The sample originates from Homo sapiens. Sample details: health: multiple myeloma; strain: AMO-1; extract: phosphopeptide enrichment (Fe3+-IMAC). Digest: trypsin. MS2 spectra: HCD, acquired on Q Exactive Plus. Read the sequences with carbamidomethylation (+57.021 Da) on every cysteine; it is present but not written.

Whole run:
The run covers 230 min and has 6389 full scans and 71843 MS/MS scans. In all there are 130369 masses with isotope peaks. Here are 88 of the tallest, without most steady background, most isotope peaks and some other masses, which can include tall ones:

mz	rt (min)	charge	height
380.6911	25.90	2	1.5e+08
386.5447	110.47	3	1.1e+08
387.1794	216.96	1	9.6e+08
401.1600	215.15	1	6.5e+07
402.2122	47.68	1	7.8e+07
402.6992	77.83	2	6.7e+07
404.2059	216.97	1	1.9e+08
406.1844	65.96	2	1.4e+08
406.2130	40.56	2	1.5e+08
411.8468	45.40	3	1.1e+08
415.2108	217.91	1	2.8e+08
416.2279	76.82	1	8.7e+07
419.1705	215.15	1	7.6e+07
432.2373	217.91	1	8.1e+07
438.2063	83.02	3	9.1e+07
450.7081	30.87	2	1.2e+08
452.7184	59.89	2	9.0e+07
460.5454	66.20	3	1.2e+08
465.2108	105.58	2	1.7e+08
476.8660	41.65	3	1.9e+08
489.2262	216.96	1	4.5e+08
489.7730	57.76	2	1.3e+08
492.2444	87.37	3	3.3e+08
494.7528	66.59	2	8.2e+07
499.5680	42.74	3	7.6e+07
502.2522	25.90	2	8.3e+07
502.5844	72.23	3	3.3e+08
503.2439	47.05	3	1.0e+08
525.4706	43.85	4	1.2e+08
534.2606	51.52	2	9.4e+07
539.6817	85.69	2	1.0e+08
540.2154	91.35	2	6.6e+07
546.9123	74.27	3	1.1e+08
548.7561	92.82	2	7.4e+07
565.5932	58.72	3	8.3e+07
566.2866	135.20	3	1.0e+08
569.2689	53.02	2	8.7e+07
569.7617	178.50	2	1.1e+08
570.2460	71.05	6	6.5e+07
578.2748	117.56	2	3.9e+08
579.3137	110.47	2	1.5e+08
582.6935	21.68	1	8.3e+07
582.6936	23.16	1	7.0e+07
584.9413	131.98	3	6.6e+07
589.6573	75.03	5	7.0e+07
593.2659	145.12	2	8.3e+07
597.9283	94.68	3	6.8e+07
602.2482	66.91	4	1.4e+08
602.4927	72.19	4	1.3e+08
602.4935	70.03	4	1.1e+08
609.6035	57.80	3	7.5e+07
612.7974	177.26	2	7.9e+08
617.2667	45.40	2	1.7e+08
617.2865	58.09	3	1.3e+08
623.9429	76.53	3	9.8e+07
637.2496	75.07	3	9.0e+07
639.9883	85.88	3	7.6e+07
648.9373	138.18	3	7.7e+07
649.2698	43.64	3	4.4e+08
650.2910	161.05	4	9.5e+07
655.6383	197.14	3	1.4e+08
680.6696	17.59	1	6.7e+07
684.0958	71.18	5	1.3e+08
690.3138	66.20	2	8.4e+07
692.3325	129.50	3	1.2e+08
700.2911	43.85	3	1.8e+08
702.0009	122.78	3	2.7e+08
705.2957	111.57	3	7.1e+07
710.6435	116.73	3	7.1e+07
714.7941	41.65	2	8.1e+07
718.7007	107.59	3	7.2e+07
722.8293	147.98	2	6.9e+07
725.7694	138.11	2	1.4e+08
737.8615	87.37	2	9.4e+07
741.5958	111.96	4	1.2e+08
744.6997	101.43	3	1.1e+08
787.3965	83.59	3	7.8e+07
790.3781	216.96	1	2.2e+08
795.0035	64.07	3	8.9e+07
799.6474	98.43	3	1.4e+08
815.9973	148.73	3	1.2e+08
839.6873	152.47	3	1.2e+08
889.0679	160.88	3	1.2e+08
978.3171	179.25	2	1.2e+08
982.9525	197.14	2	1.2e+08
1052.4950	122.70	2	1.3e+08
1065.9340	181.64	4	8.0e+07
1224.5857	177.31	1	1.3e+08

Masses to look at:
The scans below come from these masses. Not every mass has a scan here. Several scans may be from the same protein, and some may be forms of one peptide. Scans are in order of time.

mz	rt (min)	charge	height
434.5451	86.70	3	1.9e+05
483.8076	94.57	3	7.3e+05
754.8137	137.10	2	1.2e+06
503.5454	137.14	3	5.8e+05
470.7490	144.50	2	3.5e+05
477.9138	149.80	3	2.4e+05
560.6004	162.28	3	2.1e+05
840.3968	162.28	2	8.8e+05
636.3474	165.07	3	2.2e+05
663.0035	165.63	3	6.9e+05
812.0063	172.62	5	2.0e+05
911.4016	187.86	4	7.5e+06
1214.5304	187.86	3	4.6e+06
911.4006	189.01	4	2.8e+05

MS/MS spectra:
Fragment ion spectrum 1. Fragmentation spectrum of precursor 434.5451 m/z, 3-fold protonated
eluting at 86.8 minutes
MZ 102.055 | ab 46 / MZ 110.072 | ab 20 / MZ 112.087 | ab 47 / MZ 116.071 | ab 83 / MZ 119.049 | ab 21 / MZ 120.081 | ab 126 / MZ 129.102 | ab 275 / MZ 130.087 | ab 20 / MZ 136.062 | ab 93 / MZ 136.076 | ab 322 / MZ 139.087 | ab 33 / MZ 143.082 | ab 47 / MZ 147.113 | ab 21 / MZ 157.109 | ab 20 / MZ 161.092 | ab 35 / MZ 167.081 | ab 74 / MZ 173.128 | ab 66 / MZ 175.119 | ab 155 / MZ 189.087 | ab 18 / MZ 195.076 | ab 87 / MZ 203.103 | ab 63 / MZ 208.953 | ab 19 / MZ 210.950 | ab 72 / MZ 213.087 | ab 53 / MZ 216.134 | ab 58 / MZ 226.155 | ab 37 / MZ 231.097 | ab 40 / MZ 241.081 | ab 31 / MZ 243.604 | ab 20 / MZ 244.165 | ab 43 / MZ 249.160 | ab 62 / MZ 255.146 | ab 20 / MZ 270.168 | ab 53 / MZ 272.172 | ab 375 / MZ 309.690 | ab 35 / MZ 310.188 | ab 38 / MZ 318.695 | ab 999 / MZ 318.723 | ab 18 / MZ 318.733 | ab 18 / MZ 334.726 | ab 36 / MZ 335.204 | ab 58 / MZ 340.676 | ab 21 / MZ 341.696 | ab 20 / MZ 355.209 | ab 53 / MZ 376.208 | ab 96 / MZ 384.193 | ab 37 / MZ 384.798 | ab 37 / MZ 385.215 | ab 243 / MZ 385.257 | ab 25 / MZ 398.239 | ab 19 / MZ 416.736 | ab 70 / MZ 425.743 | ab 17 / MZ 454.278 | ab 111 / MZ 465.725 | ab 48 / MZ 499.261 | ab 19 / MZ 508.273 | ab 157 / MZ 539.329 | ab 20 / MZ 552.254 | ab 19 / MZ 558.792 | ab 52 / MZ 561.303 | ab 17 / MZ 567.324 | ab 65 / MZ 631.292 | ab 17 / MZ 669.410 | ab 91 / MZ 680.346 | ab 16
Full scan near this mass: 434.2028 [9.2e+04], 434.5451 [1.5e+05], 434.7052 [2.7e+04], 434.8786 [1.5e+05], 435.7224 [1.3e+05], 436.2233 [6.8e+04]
Assignment: EELYSKVT(ph)PR
Match probability: 99%
From: Ubiquitin-associated and SH3 domain-containing protein B (UBASH3B, Q8TF42)
Assigned peaks:
mz,ion
175.119,y_1
272.172,y_2
552.254,y_4
680.346,y_5
340.676,y_5^2
384.193,y_6^2
465.725,y_7^2
157.109,y_1-18
255.146,y_2-17
355.209,y_3-98
454.278,y_4-98
669.410,y_6-98
335.204,y_6-98^2
416.736,y_7-98^2
241.081,b_2-18
102.055,a_1
231.097,a_2
112.087,Imm-R-17
136.076,Imm-Y

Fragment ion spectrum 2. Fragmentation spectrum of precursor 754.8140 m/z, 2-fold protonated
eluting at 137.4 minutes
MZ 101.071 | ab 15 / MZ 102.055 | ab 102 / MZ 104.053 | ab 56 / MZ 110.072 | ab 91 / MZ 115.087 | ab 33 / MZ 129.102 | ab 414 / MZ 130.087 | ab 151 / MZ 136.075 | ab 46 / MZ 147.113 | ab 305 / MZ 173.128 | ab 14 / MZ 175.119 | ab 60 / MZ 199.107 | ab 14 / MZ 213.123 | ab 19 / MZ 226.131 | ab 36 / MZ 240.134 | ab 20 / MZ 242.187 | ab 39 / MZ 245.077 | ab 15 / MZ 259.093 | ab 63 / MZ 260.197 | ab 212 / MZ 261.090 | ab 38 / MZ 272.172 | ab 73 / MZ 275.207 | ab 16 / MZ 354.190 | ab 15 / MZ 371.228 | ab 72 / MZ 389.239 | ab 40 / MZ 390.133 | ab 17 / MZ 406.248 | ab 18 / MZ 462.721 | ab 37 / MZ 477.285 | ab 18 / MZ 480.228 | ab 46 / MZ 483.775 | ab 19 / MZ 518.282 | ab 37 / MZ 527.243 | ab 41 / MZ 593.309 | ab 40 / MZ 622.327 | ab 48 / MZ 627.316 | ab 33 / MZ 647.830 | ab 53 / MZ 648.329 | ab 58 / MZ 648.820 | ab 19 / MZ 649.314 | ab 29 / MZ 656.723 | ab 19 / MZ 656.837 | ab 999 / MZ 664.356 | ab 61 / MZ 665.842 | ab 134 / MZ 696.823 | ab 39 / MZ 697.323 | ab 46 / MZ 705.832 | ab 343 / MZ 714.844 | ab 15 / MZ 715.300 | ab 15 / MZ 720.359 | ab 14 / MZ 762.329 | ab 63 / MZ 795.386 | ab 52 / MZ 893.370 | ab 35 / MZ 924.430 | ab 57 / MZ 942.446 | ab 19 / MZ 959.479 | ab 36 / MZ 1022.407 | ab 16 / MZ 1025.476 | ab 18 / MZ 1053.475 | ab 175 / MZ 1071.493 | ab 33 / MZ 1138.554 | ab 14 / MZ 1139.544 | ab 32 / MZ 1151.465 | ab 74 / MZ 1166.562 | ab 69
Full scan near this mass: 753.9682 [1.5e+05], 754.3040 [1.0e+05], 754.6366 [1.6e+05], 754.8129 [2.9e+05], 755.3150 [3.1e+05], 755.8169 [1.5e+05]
Assignment: S(ph)RQGS(ph)LAMEELK
Match probability: 99%
From: Leukosialin (SPN, P16150)
Assigned peaks:
mz,ion
147.113,y_1
260.197,y_2
389.239,y_3
518.282,y_4
720.359,y_6
129.102,y_1-18
130.087,y_1-17
242.187,y_2-18
371.228,y_3-18
959.479,y_9-98
622.327,y_11-98^2
226.131,b_2-98
354.190,b_3-98
762.329,b_7-98
893.370,b_8-98
1022.407,b_9-98
1151.465,b_10-98
705.832,prec-98^2
390.133,int. MEE
101.071,Imm-Q
102.055,Imm-E
104.053,Imm-M

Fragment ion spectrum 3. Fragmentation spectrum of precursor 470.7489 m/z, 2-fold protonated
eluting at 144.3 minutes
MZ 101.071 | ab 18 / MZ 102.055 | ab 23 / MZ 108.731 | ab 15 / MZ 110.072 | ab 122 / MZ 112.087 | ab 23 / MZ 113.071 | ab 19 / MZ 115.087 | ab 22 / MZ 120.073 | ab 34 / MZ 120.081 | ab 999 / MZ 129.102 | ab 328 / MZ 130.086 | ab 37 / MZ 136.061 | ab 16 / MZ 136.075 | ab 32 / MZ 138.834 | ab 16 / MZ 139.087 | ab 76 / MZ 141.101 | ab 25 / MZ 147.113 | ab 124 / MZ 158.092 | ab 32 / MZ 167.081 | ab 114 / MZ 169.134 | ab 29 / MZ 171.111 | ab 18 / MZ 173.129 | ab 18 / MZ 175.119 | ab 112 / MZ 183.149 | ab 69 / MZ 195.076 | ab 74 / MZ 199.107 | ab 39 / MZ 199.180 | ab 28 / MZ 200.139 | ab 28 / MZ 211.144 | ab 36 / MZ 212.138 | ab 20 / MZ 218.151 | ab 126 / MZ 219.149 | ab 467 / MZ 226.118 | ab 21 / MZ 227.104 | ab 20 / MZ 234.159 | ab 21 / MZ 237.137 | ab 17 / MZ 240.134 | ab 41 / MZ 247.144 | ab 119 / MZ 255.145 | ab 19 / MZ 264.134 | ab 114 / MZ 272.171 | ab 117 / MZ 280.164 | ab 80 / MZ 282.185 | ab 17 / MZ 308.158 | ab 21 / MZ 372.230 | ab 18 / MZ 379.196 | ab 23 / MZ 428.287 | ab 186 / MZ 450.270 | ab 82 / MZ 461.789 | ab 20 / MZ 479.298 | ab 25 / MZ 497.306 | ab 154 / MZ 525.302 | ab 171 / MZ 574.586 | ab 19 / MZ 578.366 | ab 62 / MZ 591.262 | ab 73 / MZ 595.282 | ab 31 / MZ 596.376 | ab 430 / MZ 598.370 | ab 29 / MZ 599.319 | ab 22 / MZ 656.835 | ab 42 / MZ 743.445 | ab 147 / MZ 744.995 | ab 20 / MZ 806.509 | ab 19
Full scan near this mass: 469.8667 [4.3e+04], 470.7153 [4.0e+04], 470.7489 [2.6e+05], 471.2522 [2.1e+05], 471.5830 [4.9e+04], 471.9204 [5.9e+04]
Assignment: VFVS(ph)PLAK
Match probability: 99%
From: Dihydrolipoyllysine-residue acetyltransferase component of pyruvate dehydrogenase complex, mitochondrial (DLAT, P10515)
Assigned peaks:
mz,ion
147.113,y_1
218.151,y_2
428.287,y_4
595.282,y_5
247.144,b_2
129.102,y_1-18
130.086,y_1-17
200.139,y_2-18
497.306,y_5-98
596.376,y_6-98
743.445,y_7-98
372.230,y_7-98^2
219.149,a_2
183.149,int. PL-28
211.144,int. PL
120.081,Imm-F

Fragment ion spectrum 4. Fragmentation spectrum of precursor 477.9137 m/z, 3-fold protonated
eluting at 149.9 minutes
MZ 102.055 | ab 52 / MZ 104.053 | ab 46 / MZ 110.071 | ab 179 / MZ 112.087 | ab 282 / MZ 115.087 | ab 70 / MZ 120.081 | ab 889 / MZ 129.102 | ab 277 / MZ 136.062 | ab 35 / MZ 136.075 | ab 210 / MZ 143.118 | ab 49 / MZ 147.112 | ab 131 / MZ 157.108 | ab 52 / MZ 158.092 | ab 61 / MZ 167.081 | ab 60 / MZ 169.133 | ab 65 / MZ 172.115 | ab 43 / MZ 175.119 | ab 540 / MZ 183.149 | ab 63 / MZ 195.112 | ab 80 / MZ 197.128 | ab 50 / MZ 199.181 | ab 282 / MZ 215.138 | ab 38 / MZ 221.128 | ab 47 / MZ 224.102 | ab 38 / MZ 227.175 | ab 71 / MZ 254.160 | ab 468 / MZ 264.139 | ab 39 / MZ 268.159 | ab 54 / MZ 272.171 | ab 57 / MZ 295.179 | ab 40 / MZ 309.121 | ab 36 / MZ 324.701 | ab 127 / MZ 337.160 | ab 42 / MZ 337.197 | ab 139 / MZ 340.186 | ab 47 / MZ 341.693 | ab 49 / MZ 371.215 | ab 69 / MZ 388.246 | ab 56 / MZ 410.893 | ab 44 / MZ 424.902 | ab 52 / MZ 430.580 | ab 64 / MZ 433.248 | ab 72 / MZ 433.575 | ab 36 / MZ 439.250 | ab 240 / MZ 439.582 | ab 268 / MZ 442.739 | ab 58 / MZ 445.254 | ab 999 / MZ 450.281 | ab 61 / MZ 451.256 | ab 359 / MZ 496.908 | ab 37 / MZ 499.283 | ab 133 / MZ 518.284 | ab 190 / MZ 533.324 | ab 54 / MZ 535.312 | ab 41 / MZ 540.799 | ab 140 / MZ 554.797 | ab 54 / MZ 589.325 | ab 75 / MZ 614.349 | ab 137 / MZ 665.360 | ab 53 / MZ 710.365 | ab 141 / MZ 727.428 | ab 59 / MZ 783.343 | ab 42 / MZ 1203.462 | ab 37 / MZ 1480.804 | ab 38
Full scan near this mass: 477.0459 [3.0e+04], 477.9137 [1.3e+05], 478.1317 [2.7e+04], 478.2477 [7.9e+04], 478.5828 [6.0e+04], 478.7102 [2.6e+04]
Assignment: RPT(ph)LTTFFGRR
Match probability: 99%
From: Leukosialin (SPN, P16150)
Assigned peaks:
mz,ion
175.119,y_1
388.246,y_3
535.312,y_4
268.159,y_4^2
341.693,y_5^2
442.739,y_7^2
499.283,y_8^2
254.160,b_2
157.108,y_1-18
158.092,y_1-17
371.215,y_3-17
518.284,y_4-17
665.360,y_5-17
540.799,y_9-98^2
589.325,y_10-98^2
337.197,b_3-98
450.281,b_4-98
445.254,prec-98^3
197.128,int. LT-18
215.138,int. LT
112.087,Imm-R-17
120.081,Imm-F

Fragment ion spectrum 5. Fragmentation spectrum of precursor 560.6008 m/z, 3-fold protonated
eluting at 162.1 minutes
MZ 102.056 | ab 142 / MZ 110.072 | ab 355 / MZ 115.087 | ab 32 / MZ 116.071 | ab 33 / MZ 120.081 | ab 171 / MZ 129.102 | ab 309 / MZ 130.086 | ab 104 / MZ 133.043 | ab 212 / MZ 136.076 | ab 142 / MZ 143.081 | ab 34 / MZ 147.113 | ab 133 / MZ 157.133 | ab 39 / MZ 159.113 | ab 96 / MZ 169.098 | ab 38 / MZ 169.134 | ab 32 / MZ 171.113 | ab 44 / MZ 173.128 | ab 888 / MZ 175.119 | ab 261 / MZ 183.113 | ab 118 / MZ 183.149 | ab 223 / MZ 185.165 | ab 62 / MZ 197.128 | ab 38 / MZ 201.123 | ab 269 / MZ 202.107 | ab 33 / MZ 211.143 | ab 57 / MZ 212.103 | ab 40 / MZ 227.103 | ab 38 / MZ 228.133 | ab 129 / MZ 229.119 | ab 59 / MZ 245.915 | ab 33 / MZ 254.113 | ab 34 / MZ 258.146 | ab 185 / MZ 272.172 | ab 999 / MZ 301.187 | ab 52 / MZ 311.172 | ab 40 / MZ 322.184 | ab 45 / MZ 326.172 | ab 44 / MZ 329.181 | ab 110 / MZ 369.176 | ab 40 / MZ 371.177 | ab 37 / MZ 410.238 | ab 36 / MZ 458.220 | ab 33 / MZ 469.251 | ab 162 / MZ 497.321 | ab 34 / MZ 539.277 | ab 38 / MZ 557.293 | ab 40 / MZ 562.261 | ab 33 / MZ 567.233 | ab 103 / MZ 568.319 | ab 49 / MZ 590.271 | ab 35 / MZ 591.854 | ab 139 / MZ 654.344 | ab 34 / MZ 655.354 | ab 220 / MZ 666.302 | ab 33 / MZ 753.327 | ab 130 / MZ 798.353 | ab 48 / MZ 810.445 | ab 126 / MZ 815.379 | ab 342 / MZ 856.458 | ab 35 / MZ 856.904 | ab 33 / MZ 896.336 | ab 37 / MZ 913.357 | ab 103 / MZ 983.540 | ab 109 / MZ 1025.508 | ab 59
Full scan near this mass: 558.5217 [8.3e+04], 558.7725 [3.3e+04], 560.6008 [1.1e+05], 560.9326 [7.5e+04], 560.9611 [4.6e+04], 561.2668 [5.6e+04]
Assignment: SLGAVEPICSVNT(ph)PR
Match probability: 99%
From: Tyrosine-protein phosphatase non-receptor type 7 (PTPN7, P35236)
Assigned peaks:
mz,ion
175.119,y_1
272.172,y_2
567.233,y_4
666.302,y_5
753.327,y_6
913.357,y_7
201.123,b_2
258.146,b_3
329.181,b_4
557.293,b_6
654.344,b_7
469.251,y_4-98
568.319,y_5-98
655.354,y_6-98
815.379,y_7-98
896.336,y_7-17
1025.508,y_9-98
183.113,b_2-18
311.172,b_4-18
410.238,b_5-18
539.277,b_6-18
173.128,a_2
301.187,a_4
171.113,int. LG
183.149,int. PI-28
211.143,int. PI
227.103,int. EP
228.133,int. GAV
229.119,int. VE
326.172,int. VEP
371.177,int. PIC
102.056,Imm-E
133.043,Imm-C(cam)

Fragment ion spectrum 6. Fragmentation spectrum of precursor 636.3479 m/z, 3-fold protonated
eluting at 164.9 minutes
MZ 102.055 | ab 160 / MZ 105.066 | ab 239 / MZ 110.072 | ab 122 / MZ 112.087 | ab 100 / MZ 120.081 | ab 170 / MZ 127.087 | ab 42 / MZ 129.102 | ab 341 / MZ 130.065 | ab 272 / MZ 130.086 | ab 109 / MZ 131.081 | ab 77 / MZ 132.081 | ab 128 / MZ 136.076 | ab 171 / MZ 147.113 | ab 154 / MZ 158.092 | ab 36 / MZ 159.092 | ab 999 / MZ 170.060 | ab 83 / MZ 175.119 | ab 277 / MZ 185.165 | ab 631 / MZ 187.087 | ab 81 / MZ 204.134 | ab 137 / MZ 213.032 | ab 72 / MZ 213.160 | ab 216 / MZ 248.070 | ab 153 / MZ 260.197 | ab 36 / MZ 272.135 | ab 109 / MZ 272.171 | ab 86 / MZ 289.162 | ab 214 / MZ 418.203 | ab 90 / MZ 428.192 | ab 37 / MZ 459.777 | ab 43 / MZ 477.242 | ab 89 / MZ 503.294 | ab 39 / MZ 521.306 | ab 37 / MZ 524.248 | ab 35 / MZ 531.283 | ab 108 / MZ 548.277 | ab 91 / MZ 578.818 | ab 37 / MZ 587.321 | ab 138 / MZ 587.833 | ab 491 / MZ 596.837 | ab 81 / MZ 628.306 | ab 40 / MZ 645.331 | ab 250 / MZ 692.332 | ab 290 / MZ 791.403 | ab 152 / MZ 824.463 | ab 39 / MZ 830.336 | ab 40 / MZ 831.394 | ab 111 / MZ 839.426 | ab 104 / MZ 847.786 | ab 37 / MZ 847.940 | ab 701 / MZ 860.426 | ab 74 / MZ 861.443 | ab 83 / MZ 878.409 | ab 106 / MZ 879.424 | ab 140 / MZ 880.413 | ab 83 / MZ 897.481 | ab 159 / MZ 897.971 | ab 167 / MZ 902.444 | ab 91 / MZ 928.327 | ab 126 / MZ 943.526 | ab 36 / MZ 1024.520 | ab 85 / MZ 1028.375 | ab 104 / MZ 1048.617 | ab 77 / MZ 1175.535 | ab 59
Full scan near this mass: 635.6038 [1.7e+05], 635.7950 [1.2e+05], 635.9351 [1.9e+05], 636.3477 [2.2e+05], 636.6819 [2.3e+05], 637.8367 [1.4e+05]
Assignment: LVLIRHGESAWNLENR
Match probability: 99%
From: Phosphoglycerate mutase 1 (PGAM1, P18669)
Assigned peaks:
mz,ion
175.119,y_1
289.162,y_2
418.203,y_3
531.283,y_4
645.331,y_5
902.444,y_7
1175.535,y_10
791.403,y_13^2
847.940,y_14^2
897.481,y_15^2
213.160,b_2
459.777,b_8^2
503.294,b_9^2
158.092,y_1-17
272.135,y_2-17
628.306,y_5-17
839.426,y_14-17^2
185.165,a_2
102.055,Imm-E
110.072,Imm-H
112.087,Imm-R-17
159.092,Imm-W

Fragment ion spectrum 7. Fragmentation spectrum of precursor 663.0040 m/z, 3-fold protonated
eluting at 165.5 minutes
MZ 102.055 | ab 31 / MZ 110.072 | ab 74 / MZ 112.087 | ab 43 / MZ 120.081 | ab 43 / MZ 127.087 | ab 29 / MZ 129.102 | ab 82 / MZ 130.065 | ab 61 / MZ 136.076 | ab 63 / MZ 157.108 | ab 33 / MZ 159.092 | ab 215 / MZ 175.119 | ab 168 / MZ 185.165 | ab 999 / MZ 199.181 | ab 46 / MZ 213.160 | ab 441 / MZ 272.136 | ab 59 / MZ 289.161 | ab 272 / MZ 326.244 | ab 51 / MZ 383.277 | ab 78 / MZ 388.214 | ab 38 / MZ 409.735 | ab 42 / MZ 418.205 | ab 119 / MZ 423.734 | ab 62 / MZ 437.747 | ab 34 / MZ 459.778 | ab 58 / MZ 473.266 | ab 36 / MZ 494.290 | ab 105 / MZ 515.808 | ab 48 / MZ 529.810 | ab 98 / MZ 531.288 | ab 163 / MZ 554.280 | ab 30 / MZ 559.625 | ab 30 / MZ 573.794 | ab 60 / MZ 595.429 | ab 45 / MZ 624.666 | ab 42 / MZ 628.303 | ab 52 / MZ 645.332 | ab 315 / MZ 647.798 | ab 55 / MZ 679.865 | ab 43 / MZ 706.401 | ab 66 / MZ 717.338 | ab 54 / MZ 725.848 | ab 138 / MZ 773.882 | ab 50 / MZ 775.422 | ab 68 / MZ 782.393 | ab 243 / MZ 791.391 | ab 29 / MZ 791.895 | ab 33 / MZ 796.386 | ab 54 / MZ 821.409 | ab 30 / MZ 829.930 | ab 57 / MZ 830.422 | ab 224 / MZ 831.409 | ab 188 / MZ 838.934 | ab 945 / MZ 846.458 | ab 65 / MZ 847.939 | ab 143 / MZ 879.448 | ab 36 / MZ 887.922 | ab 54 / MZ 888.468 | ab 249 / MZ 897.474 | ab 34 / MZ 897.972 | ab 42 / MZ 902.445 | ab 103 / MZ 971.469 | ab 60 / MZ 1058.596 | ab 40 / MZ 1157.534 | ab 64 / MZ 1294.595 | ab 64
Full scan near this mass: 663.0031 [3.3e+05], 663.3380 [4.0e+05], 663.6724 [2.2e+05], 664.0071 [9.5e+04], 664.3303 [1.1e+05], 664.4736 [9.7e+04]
Compared with scan 6, this peptide measures about 79.97 Da heavier. Recurring here: scan 6's b_2, b_8^2, y_1, y_2, y_3, y_4, y_5 and y_7. Shifted by that mass, divided by the ion's charge: scan 6's y_14^2 to 887.922.
Assignment: LVLIRHGES(ph)AWNLENR
Match probability: 99%
From: Phosphoglycerate mutase 1 (PGAM1, P18669)
Assigned peaks:
mz,ion
175.119,y_1
289.161,y_2
418.205,y_3
531.288,y_4
645.332,y_5
831.409,y_6
902.445,y_7
887.922,y_14^2
213.160,b_2
326.244,b_3
595.429,b_5
459.778,b_8^2
157.108,y_1-18
272.136,y_2-17
628.303,y_5-17
971.469,y_8-98
1157.534,y_10-98
1294.595,y_11-98
647.798,y_11-98^2
725.848,y_12-98^2
782.393,y_13-98^2
838.934,y_14-98^2
888.468,y_15-98^2
494.290,b_9-98^2
529.810,b_10-98^2
679.865,b_12-98^2
185.165,a_2
383.277,int. LIR
102.055,Imm-E
110.072,Imm-H
112.087,Imm-R-17
159.092,Imm-W

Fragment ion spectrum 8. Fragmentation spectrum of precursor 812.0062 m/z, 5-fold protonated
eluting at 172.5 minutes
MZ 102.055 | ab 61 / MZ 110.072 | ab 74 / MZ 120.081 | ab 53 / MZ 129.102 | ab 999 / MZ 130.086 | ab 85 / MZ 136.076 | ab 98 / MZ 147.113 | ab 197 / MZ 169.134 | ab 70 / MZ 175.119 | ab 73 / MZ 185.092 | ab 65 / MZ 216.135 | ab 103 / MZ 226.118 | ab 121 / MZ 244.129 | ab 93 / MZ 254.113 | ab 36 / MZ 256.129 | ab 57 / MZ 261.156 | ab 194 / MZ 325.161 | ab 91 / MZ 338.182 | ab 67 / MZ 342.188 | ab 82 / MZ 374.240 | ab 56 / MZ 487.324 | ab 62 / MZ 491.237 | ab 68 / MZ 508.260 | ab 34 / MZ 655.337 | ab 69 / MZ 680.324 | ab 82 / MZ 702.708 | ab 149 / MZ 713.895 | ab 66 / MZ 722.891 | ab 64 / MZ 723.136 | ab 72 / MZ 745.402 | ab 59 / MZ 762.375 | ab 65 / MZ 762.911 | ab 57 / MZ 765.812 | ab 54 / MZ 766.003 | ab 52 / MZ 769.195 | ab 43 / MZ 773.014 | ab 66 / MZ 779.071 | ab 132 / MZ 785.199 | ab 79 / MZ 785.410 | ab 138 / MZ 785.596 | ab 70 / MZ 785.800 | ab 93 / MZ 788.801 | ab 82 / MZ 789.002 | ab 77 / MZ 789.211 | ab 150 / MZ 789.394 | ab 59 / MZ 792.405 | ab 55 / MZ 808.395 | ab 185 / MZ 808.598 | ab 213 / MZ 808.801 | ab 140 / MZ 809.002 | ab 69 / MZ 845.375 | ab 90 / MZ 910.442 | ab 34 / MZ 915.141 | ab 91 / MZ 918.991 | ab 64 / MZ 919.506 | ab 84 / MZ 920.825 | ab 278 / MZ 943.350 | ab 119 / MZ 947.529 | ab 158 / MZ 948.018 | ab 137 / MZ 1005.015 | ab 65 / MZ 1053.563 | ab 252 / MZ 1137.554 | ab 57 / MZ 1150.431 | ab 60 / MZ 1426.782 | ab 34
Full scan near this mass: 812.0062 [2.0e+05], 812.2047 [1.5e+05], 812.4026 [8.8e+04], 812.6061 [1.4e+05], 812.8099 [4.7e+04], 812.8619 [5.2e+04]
Assignment: QGRPS(ph)PTS(ph)PVKPSSPASKPDGPAELPLTDREVEILNK at M+1
Match probability: 40%
Runners-up: QGRPS(ph)PTSPVKPSS(ph)PASKPDGPAELPLTDREVEILNK at M+1, probability 10%; QGRPSPTS(ph)PVKPSS(ph)PASKPDGPAELPLTDREVEILNK at M+1, probability 10%; QGRPSPT(ph)S(ph)PVKPSSPASKPDGPAELPLTDREVEILNK at M+1, probability 5%; another sequence or form, probability 35%
From: Rap guanine nucleotide exchange factor 1 (RAPGEF1, Q13905), if the peptide is right
Assigned peaks under the best match:
mz,ion
147.113,y_1
261.156,y_2
374.240,y_3
487.324,y_4
1426.782,y_12
713.895,y_12^2
918.991,y_16^2
947.529,y_17^2
1005.015,y_18^2
1053.563,y_19^2
702.708,y_19^3
745.402,y_20^3
920.825,y_26^3
342.188,b_3
129.102,y_1-18
130.086,y_1-17
244.129,y_2-17
325.161,b_3-17
508.260,b_5-98
1150.431,b_10-17
808.395,prec-17^5
226.118,int. GPA
256.129,int. SPA
102.055,Imm-E
808.598,prec-17^5 iso1
808.801,prec-17^5 iso2
809.002,prec-17^5 iso3

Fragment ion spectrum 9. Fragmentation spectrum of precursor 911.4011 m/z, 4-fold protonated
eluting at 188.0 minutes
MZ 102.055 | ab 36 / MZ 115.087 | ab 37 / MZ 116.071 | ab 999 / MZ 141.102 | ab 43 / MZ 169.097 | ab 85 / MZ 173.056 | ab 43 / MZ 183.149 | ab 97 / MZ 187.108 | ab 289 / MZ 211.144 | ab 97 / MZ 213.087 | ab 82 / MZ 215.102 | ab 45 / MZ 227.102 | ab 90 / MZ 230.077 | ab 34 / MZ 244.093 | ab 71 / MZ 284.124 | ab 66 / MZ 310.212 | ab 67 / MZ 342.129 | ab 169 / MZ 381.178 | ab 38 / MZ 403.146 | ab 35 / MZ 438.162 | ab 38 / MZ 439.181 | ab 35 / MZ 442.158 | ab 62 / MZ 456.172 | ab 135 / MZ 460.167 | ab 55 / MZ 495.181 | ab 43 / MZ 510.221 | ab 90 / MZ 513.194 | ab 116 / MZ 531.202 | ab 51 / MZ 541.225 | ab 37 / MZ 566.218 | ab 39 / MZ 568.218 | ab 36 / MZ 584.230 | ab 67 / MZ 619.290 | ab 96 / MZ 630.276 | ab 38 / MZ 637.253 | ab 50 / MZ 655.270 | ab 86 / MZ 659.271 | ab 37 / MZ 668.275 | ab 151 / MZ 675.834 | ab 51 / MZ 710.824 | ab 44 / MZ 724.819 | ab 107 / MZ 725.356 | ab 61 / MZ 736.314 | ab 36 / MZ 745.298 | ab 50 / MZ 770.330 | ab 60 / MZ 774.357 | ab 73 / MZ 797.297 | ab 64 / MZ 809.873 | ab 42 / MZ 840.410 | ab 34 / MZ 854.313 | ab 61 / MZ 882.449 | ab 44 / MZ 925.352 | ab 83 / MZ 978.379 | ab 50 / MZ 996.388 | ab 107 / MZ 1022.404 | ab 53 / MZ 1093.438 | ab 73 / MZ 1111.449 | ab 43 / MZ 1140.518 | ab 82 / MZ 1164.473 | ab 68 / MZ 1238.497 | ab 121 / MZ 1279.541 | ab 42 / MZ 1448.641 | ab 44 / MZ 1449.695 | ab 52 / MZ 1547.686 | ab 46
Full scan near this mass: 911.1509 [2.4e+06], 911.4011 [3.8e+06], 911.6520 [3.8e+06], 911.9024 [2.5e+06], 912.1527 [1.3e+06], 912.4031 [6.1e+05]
Assignment: SGSGPS(ph)LKGEEEPLVASEDGAVDAPAPDEPEGGDGAAP at M+1
Match probability: 45%
Runners-up: SGS(ph)GPSLKGEEEPLVASEDGAVDAPAPDEPEGGDGAAP at M+1, probability 30%; S(ph)GSGPSLKGEEEPLVASEDGAVDAPAPDEPEGGDGAAP at M+1, probability 15%
From: Leukosialin (SPN, P16150)
Assigned peaks under the best match:
mz,ion
116.071,y_1
187.108,y_2
770.330,y_9
1111.449,y_12
1279.541,y_14
1238.497,b_12
668.275,b_13^2
1448.641,b_14
724.819,b_14^2
1547.686,b_15
774.357,b_15^2
809.873,b_16^2
169.097,y_2-18
655.270,y_8-18
996.388,y_11-18
1093.438,y_12-18
1164.473,y_13-18
1140.518,b_12-98
619.290,b_13-98^2
659.271,b_13-18^2
675.834,b_14-98^2
725.356,b_15-98^2
173.056,int. DG
183.149,int. PL-28
211.144,int. PL
213.087,int. PD
215.102,int. VD
227.102,int. EP
230.077,int. GGD
244.093,int. DGA
284.124,int. DAP
310.212,int. PLV
342.129,int. PDE
381.178,int. PAPD
403.146,int. ASED
439.181,int. PDEP
456.172,int. PEGGD
510.221,int. PAPDE
513.194,int. PEGGDG
102.055,Imm-E

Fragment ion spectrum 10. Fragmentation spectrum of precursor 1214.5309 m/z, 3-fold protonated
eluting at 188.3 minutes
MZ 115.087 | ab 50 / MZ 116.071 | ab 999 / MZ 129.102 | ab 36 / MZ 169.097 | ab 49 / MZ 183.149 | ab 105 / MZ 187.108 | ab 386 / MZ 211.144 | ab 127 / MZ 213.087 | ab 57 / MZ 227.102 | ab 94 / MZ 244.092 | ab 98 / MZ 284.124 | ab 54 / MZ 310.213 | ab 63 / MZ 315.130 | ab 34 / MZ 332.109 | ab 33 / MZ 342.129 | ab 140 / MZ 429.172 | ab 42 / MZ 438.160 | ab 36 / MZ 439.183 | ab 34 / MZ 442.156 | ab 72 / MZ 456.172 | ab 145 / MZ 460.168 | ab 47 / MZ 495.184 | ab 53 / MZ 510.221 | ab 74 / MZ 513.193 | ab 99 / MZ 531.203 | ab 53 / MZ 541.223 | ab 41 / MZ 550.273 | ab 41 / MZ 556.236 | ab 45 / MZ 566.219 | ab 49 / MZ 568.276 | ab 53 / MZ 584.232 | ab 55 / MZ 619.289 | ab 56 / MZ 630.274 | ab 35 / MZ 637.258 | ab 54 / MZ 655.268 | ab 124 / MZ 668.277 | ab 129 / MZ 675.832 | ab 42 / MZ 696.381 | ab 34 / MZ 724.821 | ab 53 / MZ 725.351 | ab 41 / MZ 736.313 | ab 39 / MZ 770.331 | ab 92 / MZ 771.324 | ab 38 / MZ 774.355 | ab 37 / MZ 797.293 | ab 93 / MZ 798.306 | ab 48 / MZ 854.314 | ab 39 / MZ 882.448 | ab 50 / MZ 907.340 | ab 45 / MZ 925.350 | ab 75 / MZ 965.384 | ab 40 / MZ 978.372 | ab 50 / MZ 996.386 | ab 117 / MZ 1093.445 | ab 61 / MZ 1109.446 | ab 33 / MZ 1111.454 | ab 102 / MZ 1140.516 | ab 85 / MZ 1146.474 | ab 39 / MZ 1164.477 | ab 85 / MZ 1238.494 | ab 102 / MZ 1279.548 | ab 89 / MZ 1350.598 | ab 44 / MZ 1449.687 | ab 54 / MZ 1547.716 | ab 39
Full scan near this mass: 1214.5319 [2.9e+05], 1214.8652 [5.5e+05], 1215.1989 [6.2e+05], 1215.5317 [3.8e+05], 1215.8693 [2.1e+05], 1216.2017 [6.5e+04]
Assignment: SGSGPS(ph)LKGEEEPLVASEDGAVDAPAPDEPEGGDGAAP
Match probability: 40%
Runners-up: SGS(ph)GPSLKGEEEPLVASEDGAVDAPAPDEPEGGDGAAP, probability 30%; S(ph)GSGPSLKGEEEPLVASEDGAVDAPAPDEPEGGDGAAP, probability 20%
From: Leukosialin (SPN, P16150)
Assigned peaks under the best match:
mz,ion
116.071,y_1
187.108,y_2
770.331,y_9
1111.454,y_12
1279.548,y_14
1350.598,y_15
1109.446,b_11
1238.494,b_12
668.277,b_13^2
724.821,b_14^2
1547.716,b_15
774.355,b_15^2
169.097,y_2-18
655.268,y_8-18
996.386,y_11-18
1093.445,y_12-18
1164.477,y_13-18
568.276,b_7-98
1140.516,b_12-98
619.289,b_13-98^2
675.832,b_14-98^2
183.149,int. PL-28
211.144,int. PL
213.087,int. PD
227.102,int. EP
244.092,int. DGA
284.124,int. DAP
310.213,int. PLV
315.130,int. DGAA
332.109,int. SED
342.129,int. PDE
439.183,int. PDEP
456.172,int. PEGGD
510.221,int. PAPDE
513.193,int. PEGGDG

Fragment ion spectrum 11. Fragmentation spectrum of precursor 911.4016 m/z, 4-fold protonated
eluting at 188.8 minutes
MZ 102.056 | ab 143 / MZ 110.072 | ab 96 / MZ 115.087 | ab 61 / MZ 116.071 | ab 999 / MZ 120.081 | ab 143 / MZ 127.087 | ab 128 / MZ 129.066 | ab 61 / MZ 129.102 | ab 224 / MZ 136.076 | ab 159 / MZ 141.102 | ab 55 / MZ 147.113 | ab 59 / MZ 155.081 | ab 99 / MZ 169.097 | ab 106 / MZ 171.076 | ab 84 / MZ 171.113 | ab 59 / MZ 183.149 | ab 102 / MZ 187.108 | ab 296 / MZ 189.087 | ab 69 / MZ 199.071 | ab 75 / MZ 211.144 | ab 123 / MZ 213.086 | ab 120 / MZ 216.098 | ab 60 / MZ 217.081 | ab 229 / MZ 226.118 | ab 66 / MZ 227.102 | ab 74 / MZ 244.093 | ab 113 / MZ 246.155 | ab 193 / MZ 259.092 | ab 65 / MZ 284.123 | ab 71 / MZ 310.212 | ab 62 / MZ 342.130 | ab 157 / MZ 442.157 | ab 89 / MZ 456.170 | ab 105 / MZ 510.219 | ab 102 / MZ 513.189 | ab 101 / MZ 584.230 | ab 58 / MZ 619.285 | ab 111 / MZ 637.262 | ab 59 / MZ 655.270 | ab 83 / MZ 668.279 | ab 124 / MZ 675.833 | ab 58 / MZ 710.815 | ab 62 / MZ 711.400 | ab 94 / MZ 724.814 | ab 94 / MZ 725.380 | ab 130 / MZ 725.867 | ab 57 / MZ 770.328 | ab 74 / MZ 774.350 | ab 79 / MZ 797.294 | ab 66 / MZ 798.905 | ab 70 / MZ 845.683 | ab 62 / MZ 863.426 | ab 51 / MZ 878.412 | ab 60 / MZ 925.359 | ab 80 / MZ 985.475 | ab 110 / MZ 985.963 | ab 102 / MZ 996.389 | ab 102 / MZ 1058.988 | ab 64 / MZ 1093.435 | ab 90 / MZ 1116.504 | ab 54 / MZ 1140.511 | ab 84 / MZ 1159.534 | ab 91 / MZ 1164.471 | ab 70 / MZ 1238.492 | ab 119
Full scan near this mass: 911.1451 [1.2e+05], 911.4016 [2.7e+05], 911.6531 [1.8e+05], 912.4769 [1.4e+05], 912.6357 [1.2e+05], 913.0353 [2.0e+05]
Assignment: SGSGPS(ph)LKGEEEPLVASEDGAVDAPAPDEPEGGDGAAP at M+1
Match probability: 30%
Runners-up: SGS(ph)GPSLKGEEEPLVASEDGAVDAPAPDEPEGGDGAAP at M+1, probability 20%; S(ph)GSGPSLKGEEEPLVASEDGAVDAPAPDEPEGGDGAAP at M+1, probability 10%; another sequence or form, probability 40%
From: Leukosialin (SPN, P16150), if the peptide is right
Assigned peaks under the best match:
mz,ion
116.071,y_1
187.108,y_2
770.328,y_9
1238.492,b_12
668.279,b_13^2
724.814,b_14^2
774.350,b_15^2
169.097,y_2-18
655.270,y_8-18
996.389,y_11-18
1093.435,y_12-18
1164.471,y_13-18
1140.511,b_12-98
619.285,b_13-98^2
675.833,b_14-98^2
244.093,int. DGA
284.123,int. DAP
310.212,int. PLV
342.130,int. PDE
456.170,int. PEGGD
510.219,int. PAPDE
513.189,int. PEGGDG
102.056,Imm-E

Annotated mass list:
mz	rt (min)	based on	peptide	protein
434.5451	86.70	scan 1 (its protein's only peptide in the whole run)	EELYSKVT(ph)PR	UBASH3B (rests on one peptide)
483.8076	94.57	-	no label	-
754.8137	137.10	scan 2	S(ph)RQGS(ph)LAMEELK	SPN
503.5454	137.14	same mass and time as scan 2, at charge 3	S(ph)RQGS(ph)LAMEELK	SPN
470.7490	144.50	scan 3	VFVS(ph)PLAK	DLAT
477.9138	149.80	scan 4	RPT(ph)LTTFFGRR	SPN
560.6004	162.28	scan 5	SLGAVEPICSVNT(ph)PR	PTPN7
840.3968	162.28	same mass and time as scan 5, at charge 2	SLGAVEPICSVNT(ph)PR	PTPN7
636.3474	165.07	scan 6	LVLIRHGESAWNLENR	PGAM1
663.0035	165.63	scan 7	LVLIRHGES(ph)AWNLENR	PGAM1
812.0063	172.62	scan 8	QGRPS(ph)PTS(ph)PVKPSSPASKPDGPAELPLTDREVEILNK at M+1 (only a guess)	RAPGEF1, if the peptide is right
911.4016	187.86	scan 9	SGSGPS(ph)LKGEEEPLVASEDGAVDAPAPDEPEGGDGAAP at M+1 (site uncertain)	SPN
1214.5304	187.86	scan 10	SGSGPS(ph)LKGEEEPLVASEDGAVDAPAPDEPEGGDGAAP (site uncertain)	SPN
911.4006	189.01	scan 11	SGSGPS(ph)LKGEEEPLVASEDGAVDAPAPDEPEGGDGAAP at M+1 (only a guess)	SPN, if the peptide is right

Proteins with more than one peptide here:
- Scans 2, 4, 9 and 10: 3 peptides of Leukosialin (SPN, P16150). These scans cover residues 339-349 and 351-400 of its 400 residues. Scan 11 may belong here too.